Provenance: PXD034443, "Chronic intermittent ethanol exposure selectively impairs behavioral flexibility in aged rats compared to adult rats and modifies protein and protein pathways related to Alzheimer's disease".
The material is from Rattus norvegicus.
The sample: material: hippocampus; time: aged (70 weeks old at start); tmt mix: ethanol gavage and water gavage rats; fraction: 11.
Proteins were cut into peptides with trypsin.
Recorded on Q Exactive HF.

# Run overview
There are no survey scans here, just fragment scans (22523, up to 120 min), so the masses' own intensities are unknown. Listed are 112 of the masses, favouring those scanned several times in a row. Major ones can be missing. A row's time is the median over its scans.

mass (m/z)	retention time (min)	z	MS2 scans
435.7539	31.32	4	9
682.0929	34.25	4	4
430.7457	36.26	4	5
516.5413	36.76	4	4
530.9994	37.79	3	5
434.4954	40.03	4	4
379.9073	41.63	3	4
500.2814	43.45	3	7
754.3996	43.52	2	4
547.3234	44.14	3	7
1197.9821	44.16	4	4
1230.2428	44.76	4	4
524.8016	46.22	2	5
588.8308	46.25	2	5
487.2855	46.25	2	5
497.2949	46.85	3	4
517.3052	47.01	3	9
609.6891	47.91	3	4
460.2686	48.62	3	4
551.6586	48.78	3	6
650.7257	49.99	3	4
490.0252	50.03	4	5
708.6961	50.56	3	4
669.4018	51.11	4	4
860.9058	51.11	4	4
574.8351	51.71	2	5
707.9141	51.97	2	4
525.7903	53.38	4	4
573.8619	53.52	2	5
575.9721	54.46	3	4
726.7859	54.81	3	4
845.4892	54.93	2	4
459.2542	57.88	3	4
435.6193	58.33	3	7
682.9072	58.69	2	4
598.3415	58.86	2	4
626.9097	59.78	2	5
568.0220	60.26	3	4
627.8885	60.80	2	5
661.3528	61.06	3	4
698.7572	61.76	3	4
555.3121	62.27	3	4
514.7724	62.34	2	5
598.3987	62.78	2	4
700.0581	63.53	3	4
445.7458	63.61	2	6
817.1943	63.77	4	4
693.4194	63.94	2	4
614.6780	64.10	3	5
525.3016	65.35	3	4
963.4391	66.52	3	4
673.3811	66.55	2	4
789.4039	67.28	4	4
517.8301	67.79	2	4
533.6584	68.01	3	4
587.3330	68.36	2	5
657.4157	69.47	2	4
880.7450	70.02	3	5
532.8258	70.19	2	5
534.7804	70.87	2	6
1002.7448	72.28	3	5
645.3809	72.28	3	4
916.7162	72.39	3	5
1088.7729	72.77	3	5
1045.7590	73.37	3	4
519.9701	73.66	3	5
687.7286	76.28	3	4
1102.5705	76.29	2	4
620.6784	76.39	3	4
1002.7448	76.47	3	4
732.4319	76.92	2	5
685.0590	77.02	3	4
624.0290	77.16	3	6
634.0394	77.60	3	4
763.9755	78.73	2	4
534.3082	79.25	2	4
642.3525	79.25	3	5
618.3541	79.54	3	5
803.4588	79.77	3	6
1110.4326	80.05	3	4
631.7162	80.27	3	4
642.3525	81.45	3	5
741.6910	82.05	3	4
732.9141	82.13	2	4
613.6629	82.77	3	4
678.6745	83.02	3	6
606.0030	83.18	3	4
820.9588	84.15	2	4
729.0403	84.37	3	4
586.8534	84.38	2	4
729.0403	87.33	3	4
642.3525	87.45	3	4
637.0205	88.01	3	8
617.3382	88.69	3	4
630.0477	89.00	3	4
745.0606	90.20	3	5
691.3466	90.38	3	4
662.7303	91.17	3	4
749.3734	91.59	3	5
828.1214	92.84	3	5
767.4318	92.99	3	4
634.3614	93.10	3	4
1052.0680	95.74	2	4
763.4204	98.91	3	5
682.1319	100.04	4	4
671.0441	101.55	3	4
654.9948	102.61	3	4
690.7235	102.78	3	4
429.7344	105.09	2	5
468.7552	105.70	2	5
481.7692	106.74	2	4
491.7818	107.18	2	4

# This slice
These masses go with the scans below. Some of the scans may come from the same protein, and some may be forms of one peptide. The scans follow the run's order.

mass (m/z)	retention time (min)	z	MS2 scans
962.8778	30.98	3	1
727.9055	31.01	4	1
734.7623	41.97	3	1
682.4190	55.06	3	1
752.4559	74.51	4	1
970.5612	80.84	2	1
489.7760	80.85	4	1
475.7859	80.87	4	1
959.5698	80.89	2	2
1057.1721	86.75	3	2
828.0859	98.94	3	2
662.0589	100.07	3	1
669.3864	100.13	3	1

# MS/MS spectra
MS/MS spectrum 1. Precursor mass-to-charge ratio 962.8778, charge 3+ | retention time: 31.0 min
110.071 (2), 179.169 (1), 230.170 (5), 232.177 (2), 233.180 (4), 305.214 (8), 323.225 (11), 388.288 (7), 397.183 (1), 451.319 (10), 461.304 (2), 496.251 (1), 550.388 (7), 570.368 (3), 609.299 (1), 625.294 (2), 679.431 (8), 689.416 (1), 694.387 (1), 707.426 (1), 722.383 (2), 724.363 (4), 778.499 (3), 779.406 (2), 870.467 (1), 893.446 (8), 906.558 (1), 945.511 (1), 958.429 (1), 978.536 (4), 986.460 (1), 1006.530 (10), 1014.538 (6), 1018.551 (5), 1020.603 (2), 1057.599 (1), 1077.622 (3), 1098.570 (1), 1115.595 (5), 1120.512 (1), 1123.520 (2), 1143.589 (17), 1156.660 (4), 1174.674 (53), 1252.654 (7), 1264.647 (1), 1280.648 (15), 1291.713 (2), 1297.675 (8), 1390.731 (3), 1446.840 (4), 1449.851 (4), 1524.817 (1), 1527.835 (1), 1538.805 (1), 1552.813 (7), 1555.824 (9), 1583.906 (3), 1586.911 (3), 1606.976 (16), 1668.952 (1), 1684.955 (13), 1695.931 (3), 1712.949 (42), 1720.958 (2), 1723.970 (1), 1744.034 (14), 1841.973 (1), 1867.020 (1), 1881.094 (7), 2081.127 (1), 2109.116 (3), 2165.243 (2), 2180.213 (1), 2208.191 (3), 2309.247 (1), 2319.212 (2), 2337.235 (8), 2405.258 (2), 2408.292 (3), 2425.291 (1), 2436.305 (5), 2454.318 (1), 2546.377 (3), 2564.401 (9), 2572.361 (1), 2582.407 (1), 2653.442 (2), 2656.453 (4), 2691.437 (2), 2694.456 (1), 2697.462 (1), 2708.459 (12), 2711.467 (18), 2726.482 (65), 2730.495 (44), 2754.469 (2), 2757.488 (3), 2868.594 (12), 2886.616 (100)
Likeliest peptide: [TMTpro]-C[Carbamidomethyl]GSLGNIHHK[TMTpro]PGGGQVEVK[TMTpro]
Estimated confidence: very high
Also possible: -
From: Microtubule-associated protein tau (Mapt, P19332)
Fragment annotation:
precursor	2886.62
y9	1174.67
b10	1712.95
b8	1143.59
y10	1606.98
b9	1280.65
y11	1744.03
a10	1684.96
b7	1006.53
y1	451.32
b6	893.45
y3	679.43
intact tag	305.21
b17	2337.24
a9	1252.65
y2	550.39
y12	1881.09
a8	1115.60
b18	2436.31
a7	978.54
y9-H2O	1156.66
b15	2109.12
y8	1077.62
y4	778.50
b10-NH3	1695.93
b16	2208.19
y7	1020.60
y15	2165.24
b4	722.38
immonium H	110.07
b5	779.41
b17-H2O	2319.21
internal-HHK[TMTpro]	707.43
a16	2180.21
internal-PGGGQV	496.25
b12	1867.02
a4	694.39
b3	609.30
a17	2309.25
y5	906.56
a15	2081.13
internal-PGGGQ	397.18

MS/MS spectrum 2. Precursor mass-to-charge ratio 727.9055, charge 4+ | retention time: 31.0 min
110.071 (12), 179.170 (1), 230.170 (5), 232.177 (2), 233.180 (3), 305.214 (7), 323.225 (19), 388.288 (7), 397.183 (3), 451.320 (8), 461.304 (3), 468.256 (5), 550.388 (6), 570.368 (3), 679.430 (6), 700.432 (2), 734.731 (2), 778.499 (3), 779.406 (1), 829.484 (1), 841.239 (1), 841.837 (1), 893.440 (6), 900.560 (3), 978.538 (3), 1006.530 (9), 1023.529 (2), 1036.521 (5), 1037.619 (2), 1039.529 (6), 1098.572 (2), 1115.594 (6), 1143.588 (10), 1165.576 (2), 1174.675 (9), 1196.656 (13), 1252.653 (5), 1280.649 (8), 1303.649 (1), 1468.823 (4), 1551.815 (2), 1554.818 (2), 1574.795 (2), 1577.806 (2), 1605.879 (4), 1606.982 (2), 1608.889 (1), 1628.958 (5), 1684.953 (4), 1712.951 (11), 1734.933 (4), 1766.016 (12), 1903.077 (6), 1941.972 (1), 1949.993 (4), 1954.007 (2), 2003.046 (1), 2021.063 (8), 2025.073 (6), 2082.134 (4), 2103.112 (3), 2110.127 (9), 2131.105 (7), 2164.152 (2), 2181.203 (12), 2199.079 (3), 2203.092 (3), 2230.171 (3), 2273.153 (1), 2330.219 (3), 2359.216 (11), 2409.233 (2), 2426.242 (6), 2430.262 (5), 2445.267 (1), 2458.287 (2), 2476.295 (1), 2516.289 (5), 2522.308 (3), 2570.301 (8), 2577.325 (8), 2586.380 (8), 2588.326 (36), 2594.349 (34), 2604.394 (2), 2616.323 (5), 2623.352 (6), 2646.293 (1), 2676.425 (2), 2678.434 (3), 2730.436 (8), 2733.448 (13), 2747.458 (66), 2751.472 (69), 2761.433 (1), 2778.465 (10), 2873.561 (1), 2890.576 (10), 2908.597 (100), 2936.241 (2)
Likeliest peptide: no reliable match

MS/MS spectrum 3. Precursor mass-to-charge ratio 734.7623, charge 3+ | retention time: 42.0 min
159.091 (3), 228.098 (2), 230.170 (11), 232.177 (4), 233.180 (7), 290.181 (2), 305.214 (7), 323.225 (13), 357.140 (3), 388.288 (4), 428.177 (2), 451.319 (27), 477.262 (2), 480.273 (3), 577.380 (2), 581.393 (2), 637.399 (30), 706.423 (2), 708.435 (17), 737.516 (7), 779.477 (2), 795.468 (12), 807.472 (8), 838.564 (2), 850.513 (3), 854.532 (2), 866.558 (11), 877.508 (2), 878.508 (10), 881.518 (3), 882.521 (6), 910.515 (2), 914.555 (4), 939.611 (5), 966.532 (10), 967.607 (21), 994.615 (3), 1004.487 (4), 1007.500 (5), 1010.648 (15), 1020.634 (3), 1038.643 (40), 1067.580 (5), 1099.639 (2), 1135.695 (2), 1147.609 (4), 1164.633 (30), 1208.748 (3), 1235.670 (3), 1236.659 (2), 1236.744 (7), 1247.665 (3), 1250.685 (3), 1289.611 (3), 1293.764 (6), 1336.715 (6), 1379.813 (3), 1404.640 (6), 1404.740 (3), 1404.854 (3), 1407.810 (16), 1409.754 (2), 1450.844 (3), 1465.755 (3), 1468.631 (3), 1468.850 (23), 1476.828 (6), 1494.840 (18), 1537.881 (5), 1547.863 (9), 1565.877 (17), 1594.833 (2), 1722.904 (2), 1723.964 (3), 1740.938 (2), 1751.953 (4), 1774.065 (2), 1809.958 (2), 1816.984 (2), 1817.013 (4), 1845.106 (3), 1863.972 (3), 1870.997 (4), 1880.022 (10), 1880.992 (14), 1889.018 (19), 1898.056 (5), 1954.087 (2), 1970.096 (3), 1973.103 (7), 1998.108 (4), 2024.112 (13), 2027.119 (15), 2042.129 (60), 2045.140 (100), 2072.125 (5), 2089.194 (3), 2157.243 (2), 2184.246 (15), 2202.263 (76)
Likeliest peptide: [TMTpro]-K[TMTpro]ETAPTGNSAWK[TMTpro]
Estimated confidence: very high
Also possible: -
From: CRACD like (Cracdl, A0A8I6AQQ3)
Fragment annotation:
precursor	2202.26
b4	1038.64
y8	1164.63
y2	637.40
y1	451.32
b3	967.61
b9	1494.84
b10	1565.88
y3	708.44
b8	1407.81
a4	1010.65
y4	795.47
b2	866.56
y6	966.53
b10-H2O	1547.86
b6	1236.74
b1	737.52
intact tag	305.21
y10	1336.72
b9-H2O	1476.83
b7	1293.76
a10	1537.88
a3	939.61
y7	1067.58
b11	1751.95
y8-NH3	1147.61
a11	1723.96
a8	1379.81
y11	1465.76
y9	1235.67
immonium W	159.09
b4-H2O	1020.63
a6	1208.75
b5	1135.70
a2	838.56

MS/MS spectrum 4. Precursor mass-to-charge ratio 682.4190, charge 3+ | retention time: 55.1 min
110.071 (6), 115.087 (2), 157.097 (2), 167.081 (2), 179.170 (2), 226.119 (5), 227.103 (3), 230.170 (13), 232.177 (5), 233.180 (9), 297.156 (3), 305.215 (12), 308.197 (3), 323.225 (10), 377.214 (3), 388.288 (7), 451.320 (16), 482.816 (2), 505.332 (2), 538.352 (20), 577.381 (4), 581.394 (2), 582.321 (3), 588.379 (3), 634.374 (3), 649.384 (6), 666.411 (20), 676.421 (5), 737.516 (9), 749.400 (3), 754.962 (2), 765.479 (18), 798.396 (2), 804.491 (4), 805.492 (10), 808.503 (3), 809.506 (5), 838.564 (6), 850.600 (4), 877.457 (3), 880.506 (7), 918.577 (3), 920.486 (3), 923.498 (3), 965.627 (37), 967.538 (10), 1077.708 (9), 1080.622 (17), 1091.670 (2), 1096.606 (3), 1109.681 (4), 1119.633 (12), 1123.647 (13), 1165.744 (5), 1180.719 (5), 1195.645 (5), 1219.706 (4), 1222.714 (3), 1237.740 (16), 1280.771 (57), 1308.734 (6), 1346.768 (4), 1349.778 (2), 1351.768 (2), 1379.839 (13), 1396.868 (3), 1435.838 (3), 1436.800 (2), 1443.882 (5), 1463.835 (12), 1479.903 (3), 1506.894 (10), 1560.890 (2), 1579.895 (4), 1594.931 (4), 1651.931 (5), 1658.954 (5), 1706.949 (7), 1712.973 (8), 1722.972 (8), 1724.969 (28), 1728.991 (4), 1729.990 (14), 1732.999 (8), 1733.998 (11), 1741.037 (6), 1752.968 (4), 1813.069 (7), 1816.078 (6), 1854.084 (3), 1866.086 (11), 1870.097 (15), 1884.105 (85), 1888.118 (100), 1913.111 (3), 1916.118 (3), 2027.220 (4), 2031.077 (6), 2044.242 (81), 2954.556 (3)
Likeliest peptide: [TMTpro]-K[TMTpro]LDLSN[Deamidated]VQSK[TMTpro]
Estimated confidence: very high
Also possible: -
From: Microtubule-associated protein tau (Mapt, P19332)
Fragment annotation:
b6	1280.77
b3	965.63
y3	666.41
y2	538.35
y4	765.48
y7	1080.62
y1	451.32
b7	1379.84
intact tag	305.22
y6	967.54
b1	737.52
y5	880.51
y9	1308.73
y3-NH3	649.38
b5	1165.74
y8	1195.65
precursor-H2O+++	676.42
b9	1594.93
b2	850.60

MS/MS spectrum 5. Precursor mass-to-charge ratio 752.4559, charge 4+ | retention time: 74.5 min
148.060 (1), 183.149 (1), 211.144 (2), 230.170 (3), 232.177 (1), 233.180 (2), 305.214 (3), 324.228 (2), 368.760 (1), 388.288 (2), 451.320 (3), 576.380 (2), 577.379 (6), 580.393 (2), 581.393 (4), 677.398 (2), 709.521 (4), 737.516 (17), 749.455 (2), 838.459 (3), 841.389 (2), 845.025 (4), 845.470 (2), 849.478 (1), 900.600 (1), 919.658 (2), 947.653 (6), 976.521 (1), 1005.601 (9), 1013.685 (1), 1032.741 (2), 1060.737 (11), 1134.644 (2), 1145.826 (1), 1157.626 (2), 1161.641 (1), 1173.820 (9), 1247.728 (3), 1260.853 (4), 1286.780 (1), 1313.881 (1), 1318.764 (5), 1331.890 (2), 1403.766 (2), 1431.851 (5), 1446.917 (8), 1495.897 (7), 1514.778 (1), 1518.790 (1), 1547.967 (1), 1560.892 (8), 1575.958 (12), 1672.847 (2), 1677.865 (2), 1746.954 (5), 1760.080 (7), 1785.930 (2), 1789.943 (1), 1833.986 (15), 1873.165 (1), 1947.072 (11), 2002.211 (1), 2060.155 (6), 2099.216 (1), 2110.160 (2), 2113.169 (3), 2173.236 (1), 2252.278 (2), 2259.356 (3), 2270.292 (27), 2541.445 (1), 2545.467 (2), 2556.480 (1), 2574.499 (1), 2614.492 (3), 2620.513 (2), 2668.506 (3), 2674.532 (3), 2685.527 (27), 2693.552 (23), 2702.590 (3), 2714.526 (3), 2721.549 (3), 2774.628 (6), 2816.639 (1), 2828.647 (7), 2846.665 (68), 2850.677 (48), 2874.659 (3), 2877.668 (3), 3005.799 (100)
Likeliest peptide: [TMTpro]-K[TMTpro]PLLLSADELALETRPAEK[TMTpro]
Estimated confidence: very high
Also possible: -
From: Major facilitator superfamily domain-containing protein 4A (Mfsd4a, A0A0G2K6P5)
Fragment annotation:
y18	2270.29
b1	737.52
y14	1833.99
b9	1575.96
b4	1060.74
y15	1947.07
y6	1005.60
b5	1173.82
b8	1446.92
y11	1560.89
b11	1760.08
b3	947.65
y16	2060.16
y10	1431.85
y9	1318.76
y13	1746.95
a1	709.52
b10++	845.03
b6	1260.85
b15	2259.36
y12++	838.46
intact tag	305.21
y1	451.32
y8	1247.73
a3	919.66
a4	1032.74
internal-PLL	324.23
b7	1331.89
y7	1134.64
y18-H2O	2252.28
b18	2556.48
y17	2173.24
b13	2002.21
a9	1547.97
b12	1873.17
b7-H2O	1313.88
a5	1145.83

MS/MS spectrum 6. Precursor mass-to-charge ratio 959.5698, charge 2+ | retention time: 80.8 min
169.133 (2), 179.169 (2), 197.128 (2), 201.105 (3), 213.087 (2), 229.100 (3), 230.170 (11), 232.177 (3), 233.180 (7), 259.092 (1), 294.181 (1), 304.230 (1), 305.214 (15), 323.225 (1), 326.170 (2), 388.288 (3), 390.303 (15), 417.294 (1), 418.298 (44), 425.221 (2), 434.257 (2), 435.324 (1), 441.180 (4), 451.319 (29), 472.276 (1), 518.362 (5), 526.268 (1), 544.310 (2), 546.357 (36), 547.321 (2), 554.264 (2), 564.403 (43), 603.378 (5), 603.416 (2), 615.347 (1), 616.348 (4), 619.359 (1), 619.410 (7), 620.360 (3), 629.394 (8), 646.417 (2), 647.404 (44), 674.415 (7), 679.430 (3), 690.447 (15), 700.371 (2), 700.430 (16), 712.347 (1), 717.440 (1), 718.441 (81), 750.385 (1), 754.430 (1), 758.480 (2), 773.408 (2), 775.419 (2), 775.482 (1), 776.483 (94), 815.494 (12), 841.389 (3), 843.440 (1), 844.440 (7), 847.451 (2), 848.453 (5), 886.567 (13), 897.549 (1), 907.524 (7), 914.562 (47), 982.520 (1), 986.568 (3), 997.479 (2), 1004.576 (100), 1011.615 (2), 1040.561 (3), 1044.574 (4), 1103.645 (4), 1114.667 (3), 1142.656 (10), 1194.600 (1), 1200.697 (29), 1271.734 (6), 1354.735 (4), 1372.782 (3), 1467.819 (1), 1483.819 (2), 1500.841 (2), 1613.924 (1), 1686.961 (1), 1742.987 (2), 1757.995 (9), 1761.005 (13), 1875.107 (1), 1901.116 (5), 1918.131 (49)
Likeliest peptide: [TMTpro]-LQTAPVPMPDLK[TMTpro]
Estimated confidence: very high
Also possible: -
From: Microtubule-associated protein tau (Mapt, P19332)
Fragment annotation:
y6	1004.58
y4	776.48
b4	718.44
precursor	1918.13
b6	914.56
b3	647.40
b1	418.30
y2	564.40
b2	546.36
y1	451.32
y8	1200.70
b4-H2O	700.43
intact tag	305.21
a1	390.30
a4	690.45
a6	886.57
b5	815.49
b8	1142.66
b3-H2O	629.39
a3	619.41
y5	907.52
y9	1271.73
a2	518.36
b10	1354.74
y7	1103.65
internal-PMPD	441.18
internal-PM	229.10
y10	1372.78
y6-H2O	986.57
y3	679.43
internal-PM-CO	201.11
a8	1114.67
internal-PV-CO	169.13
internal-PMPDL	554.26
y11-NH3	1483.82
internal-PDL	326.17
internal-PV	197.13
b7	1011.62
internal-PD	213.09
y4-H2O	758.48
y11	1500.84
internal-PVPM	425.22
b11	1467.82
internal-PVP	294.18

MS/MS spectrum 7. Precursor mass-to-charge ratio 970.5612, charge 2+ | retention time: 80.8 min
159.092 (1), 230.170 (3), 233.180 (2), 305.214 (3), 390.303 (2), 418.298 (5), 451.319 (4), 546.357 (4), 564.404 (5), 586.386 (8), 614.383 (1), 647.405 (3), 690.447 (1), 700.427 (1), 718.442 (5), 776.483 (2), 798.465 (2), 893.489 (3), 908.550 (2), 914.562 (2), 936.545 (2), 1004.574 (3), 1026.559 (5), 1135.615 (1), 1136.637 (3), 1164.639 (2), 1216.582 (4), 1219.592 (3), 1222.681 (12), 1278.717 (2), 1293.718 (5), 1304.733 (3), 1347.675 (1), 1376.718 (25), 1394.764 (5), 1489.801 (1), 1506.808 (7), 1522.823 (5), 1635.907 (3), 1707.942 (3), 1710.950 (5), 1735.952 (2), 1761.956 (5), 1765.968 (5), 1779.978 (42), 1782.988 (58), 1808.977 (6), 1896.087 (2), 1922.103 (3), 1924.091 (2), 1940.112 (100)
Likeliest peptide: not identified

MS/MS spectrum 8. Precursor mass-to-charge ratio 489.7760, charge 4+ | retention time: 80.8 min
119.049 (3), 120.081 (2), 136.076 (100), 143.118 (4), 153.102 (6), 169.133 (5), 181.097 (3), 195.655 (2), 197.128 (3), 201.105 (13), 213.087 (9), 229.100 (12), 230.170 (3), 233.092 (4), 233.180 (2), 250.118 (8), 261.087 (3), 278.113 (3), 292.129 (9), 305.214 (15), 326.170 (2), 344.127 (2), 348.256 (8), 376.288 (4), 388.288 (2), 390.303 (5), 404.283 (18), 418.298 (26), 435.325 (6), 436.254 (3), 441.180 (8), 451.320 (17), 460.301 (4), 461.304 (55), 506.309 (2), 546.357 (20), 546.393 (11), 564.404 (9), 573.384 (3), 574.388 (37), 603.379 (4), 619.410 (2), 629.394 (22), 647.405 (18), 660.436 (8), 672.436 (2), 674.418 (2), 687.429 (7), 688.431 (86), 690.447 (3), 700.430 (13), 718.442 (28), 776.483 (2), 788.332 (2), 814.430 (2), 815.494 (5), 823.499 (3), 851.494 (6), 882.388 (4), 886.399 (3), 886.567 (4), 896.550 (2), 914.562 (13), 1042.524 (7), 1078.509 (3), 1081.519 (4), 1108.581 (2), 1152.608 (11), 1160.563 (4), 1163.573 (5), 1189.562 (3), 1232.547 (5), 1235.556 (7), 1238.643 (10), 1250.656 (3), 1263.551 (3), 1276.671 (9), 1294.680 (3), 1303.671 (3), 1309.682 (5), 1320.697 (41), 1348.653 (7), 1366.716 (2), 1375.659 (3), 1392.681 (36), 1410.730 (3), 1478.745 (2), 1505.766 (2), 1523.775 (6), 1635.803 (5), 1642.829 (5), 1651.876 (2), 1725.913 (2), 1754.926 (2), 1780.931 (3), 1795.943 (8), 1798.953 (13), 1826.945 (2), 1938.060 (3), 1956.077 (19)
Compared with scan 6, the neutral mass is about 37.95 Da heavier. Recurring here: scan 6's b1, b2, b3, b4, b5, b6, y1 and y2. Shifted by that mass: that scan's b10 to 1392.68, b11 to 1505.77, y4 to 814.43, y6 to 1042.52, y8 to 1238.64.
Likeliest peptide: [TMTpro]-LQTAPVPMPDLK[TMTpro] plus a calcium ion in place of two protons (+37.947 Da), site not determined
Estimated confidence: high
Also possible: -
From: Microtubule-associated protein tau (Mapt, P19332)
Fragment annotation:
b10	1392.68
b4	718.44
b1	418.30
b3-H2O	629.39
b2	546.36
precursor	1956.08
b3	647.41
y1	451.32
intact tag	305.21
b6	914.56
b4-H2O	700.43
y2-H2O	546.39
y8	1238.64
y2	564.40
y6	1042.52
b5	815.49
a1	390.30
y9	1309.68
a6	886.57
y10	1410.73
b10-NH3	1375.66
a4	690.45
y4	814.43
b6-H2O	896.55
a3	619.41
b11	1505.77

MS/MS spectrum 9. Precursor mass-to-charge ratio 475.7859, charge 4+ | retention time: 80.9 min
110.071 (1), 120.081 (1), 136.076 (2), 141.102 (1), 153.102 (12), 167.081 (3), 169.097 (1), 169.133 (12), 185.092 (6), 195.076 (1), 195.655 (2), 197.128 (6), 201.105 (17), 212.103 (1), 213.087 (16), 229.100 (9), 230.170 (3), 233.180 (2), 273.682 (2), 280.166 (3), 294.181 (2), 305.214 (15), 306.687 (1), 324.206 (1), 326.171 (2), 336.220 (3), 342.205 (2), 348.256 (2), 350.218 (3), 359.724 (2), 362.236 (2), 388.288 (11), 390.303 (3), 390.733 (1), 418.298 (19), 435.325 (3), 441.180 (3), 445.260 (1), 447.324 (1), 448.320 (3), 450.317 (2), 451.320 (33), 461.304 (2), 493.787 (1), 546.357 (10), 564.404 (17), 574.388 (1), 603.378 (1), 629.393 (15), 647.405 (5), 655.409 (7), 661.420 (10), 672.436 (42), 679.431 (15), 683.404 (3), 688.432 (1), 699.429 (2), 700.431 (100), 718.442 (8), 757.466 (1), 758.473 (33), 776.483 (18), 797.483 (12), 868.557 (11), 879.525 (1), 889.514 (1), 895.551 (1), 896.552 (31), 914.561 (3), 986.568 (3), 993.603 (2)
Likeliest peptide: unassigned

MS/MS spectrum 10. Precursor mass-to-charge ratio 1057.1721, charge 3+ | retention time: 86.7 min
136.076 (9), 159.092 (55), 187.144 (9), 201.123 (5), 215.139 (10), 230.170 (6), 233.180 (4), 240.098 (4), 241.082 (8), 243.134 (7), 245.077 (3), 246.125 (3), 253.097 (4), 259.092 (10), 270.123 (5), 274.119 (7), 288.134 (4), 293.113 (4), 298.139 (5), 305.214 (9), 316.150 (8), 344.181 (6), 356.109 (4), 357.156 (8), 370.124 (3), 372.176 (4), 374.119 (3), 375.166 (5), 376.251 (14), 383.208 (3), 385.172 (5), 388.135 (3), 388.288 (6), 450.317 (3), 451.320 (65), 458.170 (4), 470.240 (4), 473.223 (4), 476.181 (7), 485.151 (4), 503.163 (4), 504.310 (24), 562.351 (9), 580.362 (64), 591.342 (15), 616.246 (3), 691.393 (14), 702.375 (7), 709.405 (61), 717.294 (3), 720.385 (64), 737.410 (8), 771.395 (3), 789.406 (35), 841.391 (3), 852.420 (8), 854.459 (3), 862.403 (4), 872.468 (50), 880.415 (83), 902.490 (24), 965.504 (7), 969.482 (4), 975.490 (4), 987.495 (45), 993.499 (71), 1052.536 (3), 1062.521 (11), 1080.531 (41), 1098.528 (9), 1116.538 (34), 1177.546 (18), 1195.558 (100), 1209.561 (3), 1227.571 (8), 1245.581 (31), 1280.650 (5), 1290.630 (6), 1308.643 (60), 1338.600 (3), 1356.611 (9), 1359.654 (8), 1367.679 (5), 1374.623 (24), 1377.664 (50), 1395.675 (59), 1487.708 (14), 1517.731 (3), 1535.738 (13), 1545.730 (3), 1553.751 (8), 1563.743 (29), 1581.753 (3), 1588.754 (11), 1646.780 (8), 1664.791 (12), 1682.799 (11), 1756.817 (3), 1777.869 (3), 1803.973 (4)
Likeliest peptide: [TMTpro]-AQSEC[Carbamidomethyl]LSDLSWTLEEEDYEEK[TMTpro]
Estimated confidence: very high
Also possible: -
From: CRACD like (Cracdl, A0A8I6AQQ3)
Fragment annotation:
b8	1195.56
b5	880.42
b6	993.50
y1	451.32
y2	580.36
b4	720.39
y3	709.41
b9	1308.64
b10	1395.68
immonium W	159.09
y4	872.47
b10-H2O	1377.66
y5	987.50
b7	1080.53
y6	1116.54
y7	1245.58
b11-H2O	1563.74
y8	1374.62
b2	504.31
b8-H2O	1177.55
b3	591.34
y3-H2O	691.39
b1	376.25
y9	1487.71
b12-H2O	1664.79
b7-H2O	1062.52
b12	1682.80
y10	1588.75
internal-TL	215.14
internal-EE	259.09
immonium Y	136.08
y8-H2O	1356.61
internal-TL-CO	187.14
y2-H2O	562.35
intact tag	305.21
y6-H2O	1098.53
a5	852.42
y7-H2O	1227.57
a11	1553.75
internal-SWT-H2O	357.16
internal-EE-H2O	241.08
internal-LSD	316.15
b4-H2O	702.38
a6	965.50
internal-C[Carbamidomethyl]LSD	476.18
internal-SW	274.12
internal-LE	243.13
b9-H2O	1290.63
internal-TLE	344.18
internal-LS	201.12
internal-WT-H2O	270.12
a9	1280.65
a10	1367.68
internal-LSD-H2O	298.14
internal-SWT	375.17
b5-H2O	862.40
y5-H2O	969.48
internal-WT	288.13
internal-YE	293.11
internal-EED-H2O	356.11
internal-EEED	503.16
b6-H2O	975.49
internal-LEE	372.18
internal-TLEE	473.22
y11-H2O	1756.82
internal-SW-CO	246.13
a7	1052.54
internal-EEE	388.14
b13-H2O	1777.87
y4-H2O	854.46
internal-EED	374.12
internal-EEE-H2O	370.12
b11	1581.75
internal-ED	245.08

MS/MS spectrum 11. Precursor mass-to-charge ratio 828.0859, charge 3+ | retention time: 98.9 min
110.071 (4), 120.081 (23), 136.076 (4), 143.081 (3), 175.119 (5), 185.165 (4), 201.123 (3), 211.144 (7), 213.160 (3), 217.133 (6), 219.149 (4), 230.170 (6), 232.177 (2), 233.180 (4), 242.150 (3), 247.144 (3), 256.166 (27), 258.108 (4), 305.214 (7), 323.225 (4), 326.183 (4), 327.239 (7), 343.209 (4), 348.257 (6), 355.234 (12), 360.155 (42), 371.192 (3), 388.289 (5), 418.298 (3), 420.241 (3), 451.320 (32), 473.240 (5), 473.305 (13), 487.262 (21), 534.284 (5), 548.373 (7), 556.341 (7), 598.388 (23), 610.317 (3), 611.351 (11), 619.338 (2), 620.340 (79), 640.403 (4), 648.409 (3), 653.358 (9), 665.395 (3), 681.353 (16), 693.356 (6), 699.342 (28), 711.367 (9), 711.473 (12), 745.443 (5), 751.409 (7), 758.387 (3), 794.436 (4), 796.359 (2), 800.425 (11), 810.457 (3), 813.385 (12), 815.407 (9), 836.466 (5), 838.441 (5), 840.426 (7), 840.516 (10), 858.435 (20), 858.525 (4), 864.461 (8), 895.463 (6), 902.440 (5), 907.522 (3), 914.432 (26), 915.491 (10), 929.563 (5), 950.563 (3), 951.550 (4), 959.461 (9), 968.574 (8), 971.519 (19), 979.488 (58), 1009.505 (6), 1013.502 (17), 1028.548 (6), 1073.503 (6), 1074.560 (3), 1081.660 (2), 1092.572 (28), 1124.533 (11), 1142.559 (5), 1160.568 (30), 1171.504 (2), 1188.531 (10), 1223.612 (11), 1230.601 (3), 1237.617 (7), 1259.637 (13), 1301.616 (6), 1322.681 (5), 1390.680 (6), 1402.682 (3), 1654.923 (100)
Likeliest peptide: [TMTpro]-PAM[Oxidation]PFDLMVFVTNPDGSPAR
Estimated confidence: very high
Also possible: -
From: Complement C3 (C3, P01026)
Fragment annotation:
b3	620.34
b6	979.49
internal-PFD	360.16
y11	1160.57
y7	699.34
b7	1092.57
y9	914.43
immonium F	120.08
y5	487.26
y10	1013.50
b2	473.31
y12	1259.64
y8	813.39
b8	1223.61
b6-CH4SO	915.49
b5	864.46
b3-CH4SO	556.34
intact tag	305.21
y13	1390.68
y1	175.12
internal-PFDL	473.24
b9	1322.68
y11-H2O	1142.56
a5	836.47
y3-NH3	326.18
y3	343.21
b7-H2O	1074.56
y8-NH3	796.36

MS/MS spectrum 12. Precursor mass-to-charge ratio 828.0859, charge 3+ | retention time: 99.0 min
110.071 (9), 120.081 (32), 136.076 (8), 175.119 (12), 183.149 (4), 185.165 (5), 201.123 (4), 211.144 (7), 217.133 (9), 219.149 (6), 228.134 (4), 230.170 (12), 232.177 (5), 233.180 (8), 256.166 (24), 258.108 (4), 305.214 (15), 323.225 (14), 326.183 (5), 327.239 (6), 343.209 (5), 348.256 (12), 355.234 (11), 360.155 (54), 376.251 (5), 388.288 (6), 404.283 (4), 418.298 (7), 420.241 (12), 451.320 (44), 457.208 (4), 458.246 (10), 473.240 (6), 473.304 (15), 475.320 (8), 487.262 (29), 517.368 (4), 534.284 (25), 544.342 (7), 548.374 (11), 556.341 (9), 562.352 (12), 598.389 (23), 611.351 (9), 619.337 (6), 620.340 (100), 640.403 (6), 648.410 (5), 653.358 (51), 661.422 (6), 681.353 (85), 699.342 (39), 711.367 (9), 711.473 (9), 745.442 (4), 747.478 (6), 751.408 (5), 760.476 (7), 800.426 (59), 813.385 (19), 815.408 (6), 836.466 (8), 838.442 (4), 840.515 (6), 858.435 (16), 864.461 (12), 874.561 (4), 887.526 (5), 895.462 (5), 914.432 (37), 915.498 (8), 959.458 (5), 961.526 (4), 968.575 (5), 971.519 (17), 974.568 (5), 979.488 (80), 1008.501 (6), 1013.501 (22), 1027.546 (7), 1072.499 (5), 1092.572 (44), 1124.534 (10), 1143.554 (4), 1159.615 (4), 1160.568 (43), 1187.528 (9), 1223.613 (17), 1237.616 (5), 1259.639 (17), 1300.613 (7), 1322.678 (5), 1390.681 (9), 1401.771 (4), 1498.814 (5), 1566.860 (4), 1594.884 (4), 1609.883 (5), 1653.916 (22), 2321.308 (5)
Same precursor as scan 11 and at about the same time. Shared peaks include scan 11's y5, y7, y8, y9, y10, y11, y12 and y13.
Likeliest peptide: [TMTpro]-PAM[Oxidation]PFDLMVFVTNPDGSPAR
Estimated confidence: very high
Also possible: -
From: Complement C3 (C3, P01026)
Fragment annotation:
b3	620.34
b6	979.49
internal-PFD	360.16
b7	1092.57
y11	1160.57
y7	699.34
y9	914.43
immonium F	120.08
y5	487.26
y10	1013.50
y8	813.39
y12	1259.64
b8	1223.61
b2	473.30
intact tag	305.21
b5	864.46
y1	175.12
b3-CH4SO	556.34
y13	1390.68
a5	836.47
internal-PFDL	473.24
b9	1322.68
y3-NH3	326.18
y3	343.21
b8-CH4SO	1159.62

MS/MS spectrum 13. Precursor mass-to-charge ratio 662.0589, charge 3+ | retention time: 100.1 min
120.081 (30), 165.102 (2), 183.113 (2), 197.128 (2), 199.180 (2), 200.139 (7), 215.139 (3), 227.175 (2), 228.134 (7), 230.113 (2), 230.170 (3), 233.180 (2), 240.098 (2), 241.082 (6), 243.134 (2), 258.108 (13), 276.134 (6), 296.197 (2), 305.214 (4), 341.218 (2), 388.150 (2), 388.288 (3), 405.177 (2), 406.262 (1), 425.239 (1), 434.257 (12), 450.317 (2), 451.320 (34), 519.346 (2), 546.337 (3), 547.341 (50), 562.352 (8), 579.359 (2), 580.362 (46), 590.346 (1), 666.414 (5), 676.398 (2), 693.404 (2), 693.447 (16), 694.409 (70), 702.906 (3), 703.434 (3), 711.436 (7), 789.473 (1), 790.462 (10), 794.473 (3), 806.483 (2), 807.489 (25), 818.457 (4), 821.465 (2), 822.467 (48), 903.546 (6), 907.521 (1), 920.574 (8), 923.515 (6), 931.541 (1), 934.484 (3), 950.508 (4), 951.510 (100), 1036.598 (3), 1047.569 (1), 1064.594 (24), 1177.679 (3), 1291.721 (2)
Likeliest peptide: [TMTpro]-ELFQELLNLEK[TMTpro]
Estimated confidence: very high
Also possible: -
From: DIRAS family GTPase 2 (Diras2, A0A8I5ZKR8)
Fragment annotation:
b5	951.51
b3	694.41
b2	547.34
b4	822.47
y2	580.36
y1	451.32
immonium F	120.08
y4	807.49
b6	1064.59
y3	693.45
internal-QE	258.11
b1	434.26
y4-NH3	790.46
y2-H2O	562.35
y5	920.57
internal-LN-CO	200.14
internal-LN	228.13
internal-FQ	276.13
a5	923.52
y5-NH3	903.55
a3	666.41
intact tag	305.21
b7	1177.68
b5-NH3	934.48
a4	794.47
internal-EL-CO	215.14
a6	1036.60
internal-FQE	405.18
internal-LLN	341.22
internal-EL	243.13
a2	519.35
internal-LL-CO	199.18
internal-QE-H2O	240.10
b8	1291.72
internal-QE-CO	230.11
b3-H2O	676.40
internal-LL	227.18
b6-NH3	1047.57
y4-H2O	789.47
a1	406.26

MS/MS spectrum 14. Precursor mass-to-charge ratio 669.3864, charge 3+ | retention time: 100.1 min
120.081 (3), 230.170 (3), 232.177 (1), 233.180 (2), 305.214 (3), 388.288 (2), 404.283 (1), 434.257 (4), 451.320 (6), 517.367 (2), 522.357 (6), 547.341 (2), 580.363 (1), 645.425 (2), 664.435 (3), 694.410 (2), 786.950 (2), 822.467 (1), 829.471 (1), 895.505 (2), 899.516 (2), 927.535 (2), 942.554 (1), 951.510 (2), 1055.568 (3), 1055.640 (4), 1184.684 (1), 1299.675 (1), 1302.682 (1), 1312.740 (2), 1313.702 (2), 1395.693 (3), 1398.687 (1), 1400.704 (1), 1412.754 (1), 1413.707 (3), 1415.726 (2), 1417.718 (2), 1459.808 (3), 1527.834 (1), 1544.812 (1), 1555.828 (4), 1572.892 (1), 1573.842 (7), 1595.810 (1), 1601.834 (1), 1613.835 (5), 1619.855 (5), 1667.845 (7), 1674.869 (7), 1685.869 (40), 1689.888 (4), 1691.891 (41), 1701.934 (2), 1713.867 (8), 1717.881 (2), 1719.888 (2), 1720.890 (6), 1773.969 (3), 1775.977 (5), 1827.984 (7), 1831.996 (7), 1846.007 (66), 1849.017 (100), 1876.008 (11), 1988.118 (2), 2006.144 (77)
Likeliest peptide: unassigned

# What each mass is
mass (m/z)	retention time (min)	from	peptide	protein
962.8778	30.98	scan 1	[TMTpro]-C[Carbamidomethyl]GSLGNIHHK[TMTpro]PGGGQVEVK[TMTpro]	Mapt
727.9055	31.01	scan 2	no label	-
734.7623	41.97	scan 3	[TMTpro]-K[TMTpro]ETAPTGNSAWK[TMTpro]	Cracdl
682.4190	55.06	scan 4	[TMTpro]-K[TMTpro]LDLSN[Deamidated]VQSK[TMTpro]	Mapt
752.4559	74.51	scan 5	[TMTpro]-K[TMTpro]PLLLSADELALETRPAEK[TMTpro]	Mfsd4a
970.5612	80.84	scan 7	no label	-
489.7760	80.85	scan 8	[TMTpro]-LQTAPVPMPDLK[TMTpro] plus a calcium ion in place of two protons (+37.947 Da), site not determined	Mapt
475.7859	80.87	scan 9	no label	-
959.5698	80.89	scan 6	[TMTpro]-LQTAPVPMPDLK[TMTpro]	Mapt
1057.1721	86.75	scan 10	[TMTpro]-AQSEC[Carbamidomethyl]LSDLSWTLEEEDYEEK[TMTpro]	Cracdl
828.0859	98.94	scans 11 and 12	[TMTpro]-PAM[Oxidation]PFDLMVFVTNPDGSPAR	C3
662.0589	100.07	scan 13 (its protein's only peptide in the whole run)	[TMTpro]-ELFQELLNLEK[TMTpro]	Diras2 (rests on one peptide)
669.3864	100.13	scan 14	no label	-

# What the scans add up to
- Scans 1, 4, 6 and 8: 3 peptides of Microtubule-associated protein tau (Mapt, P19332). These scans cover residues 554-565, 592-601 and 633-651 of its 752 residues.
- Scans 3 and 10: 2 peptides of CRACD like (Cracdl, A0A8I6AQQ3). These scans cover residues 71-82 and 278-298 of its 1160 residues.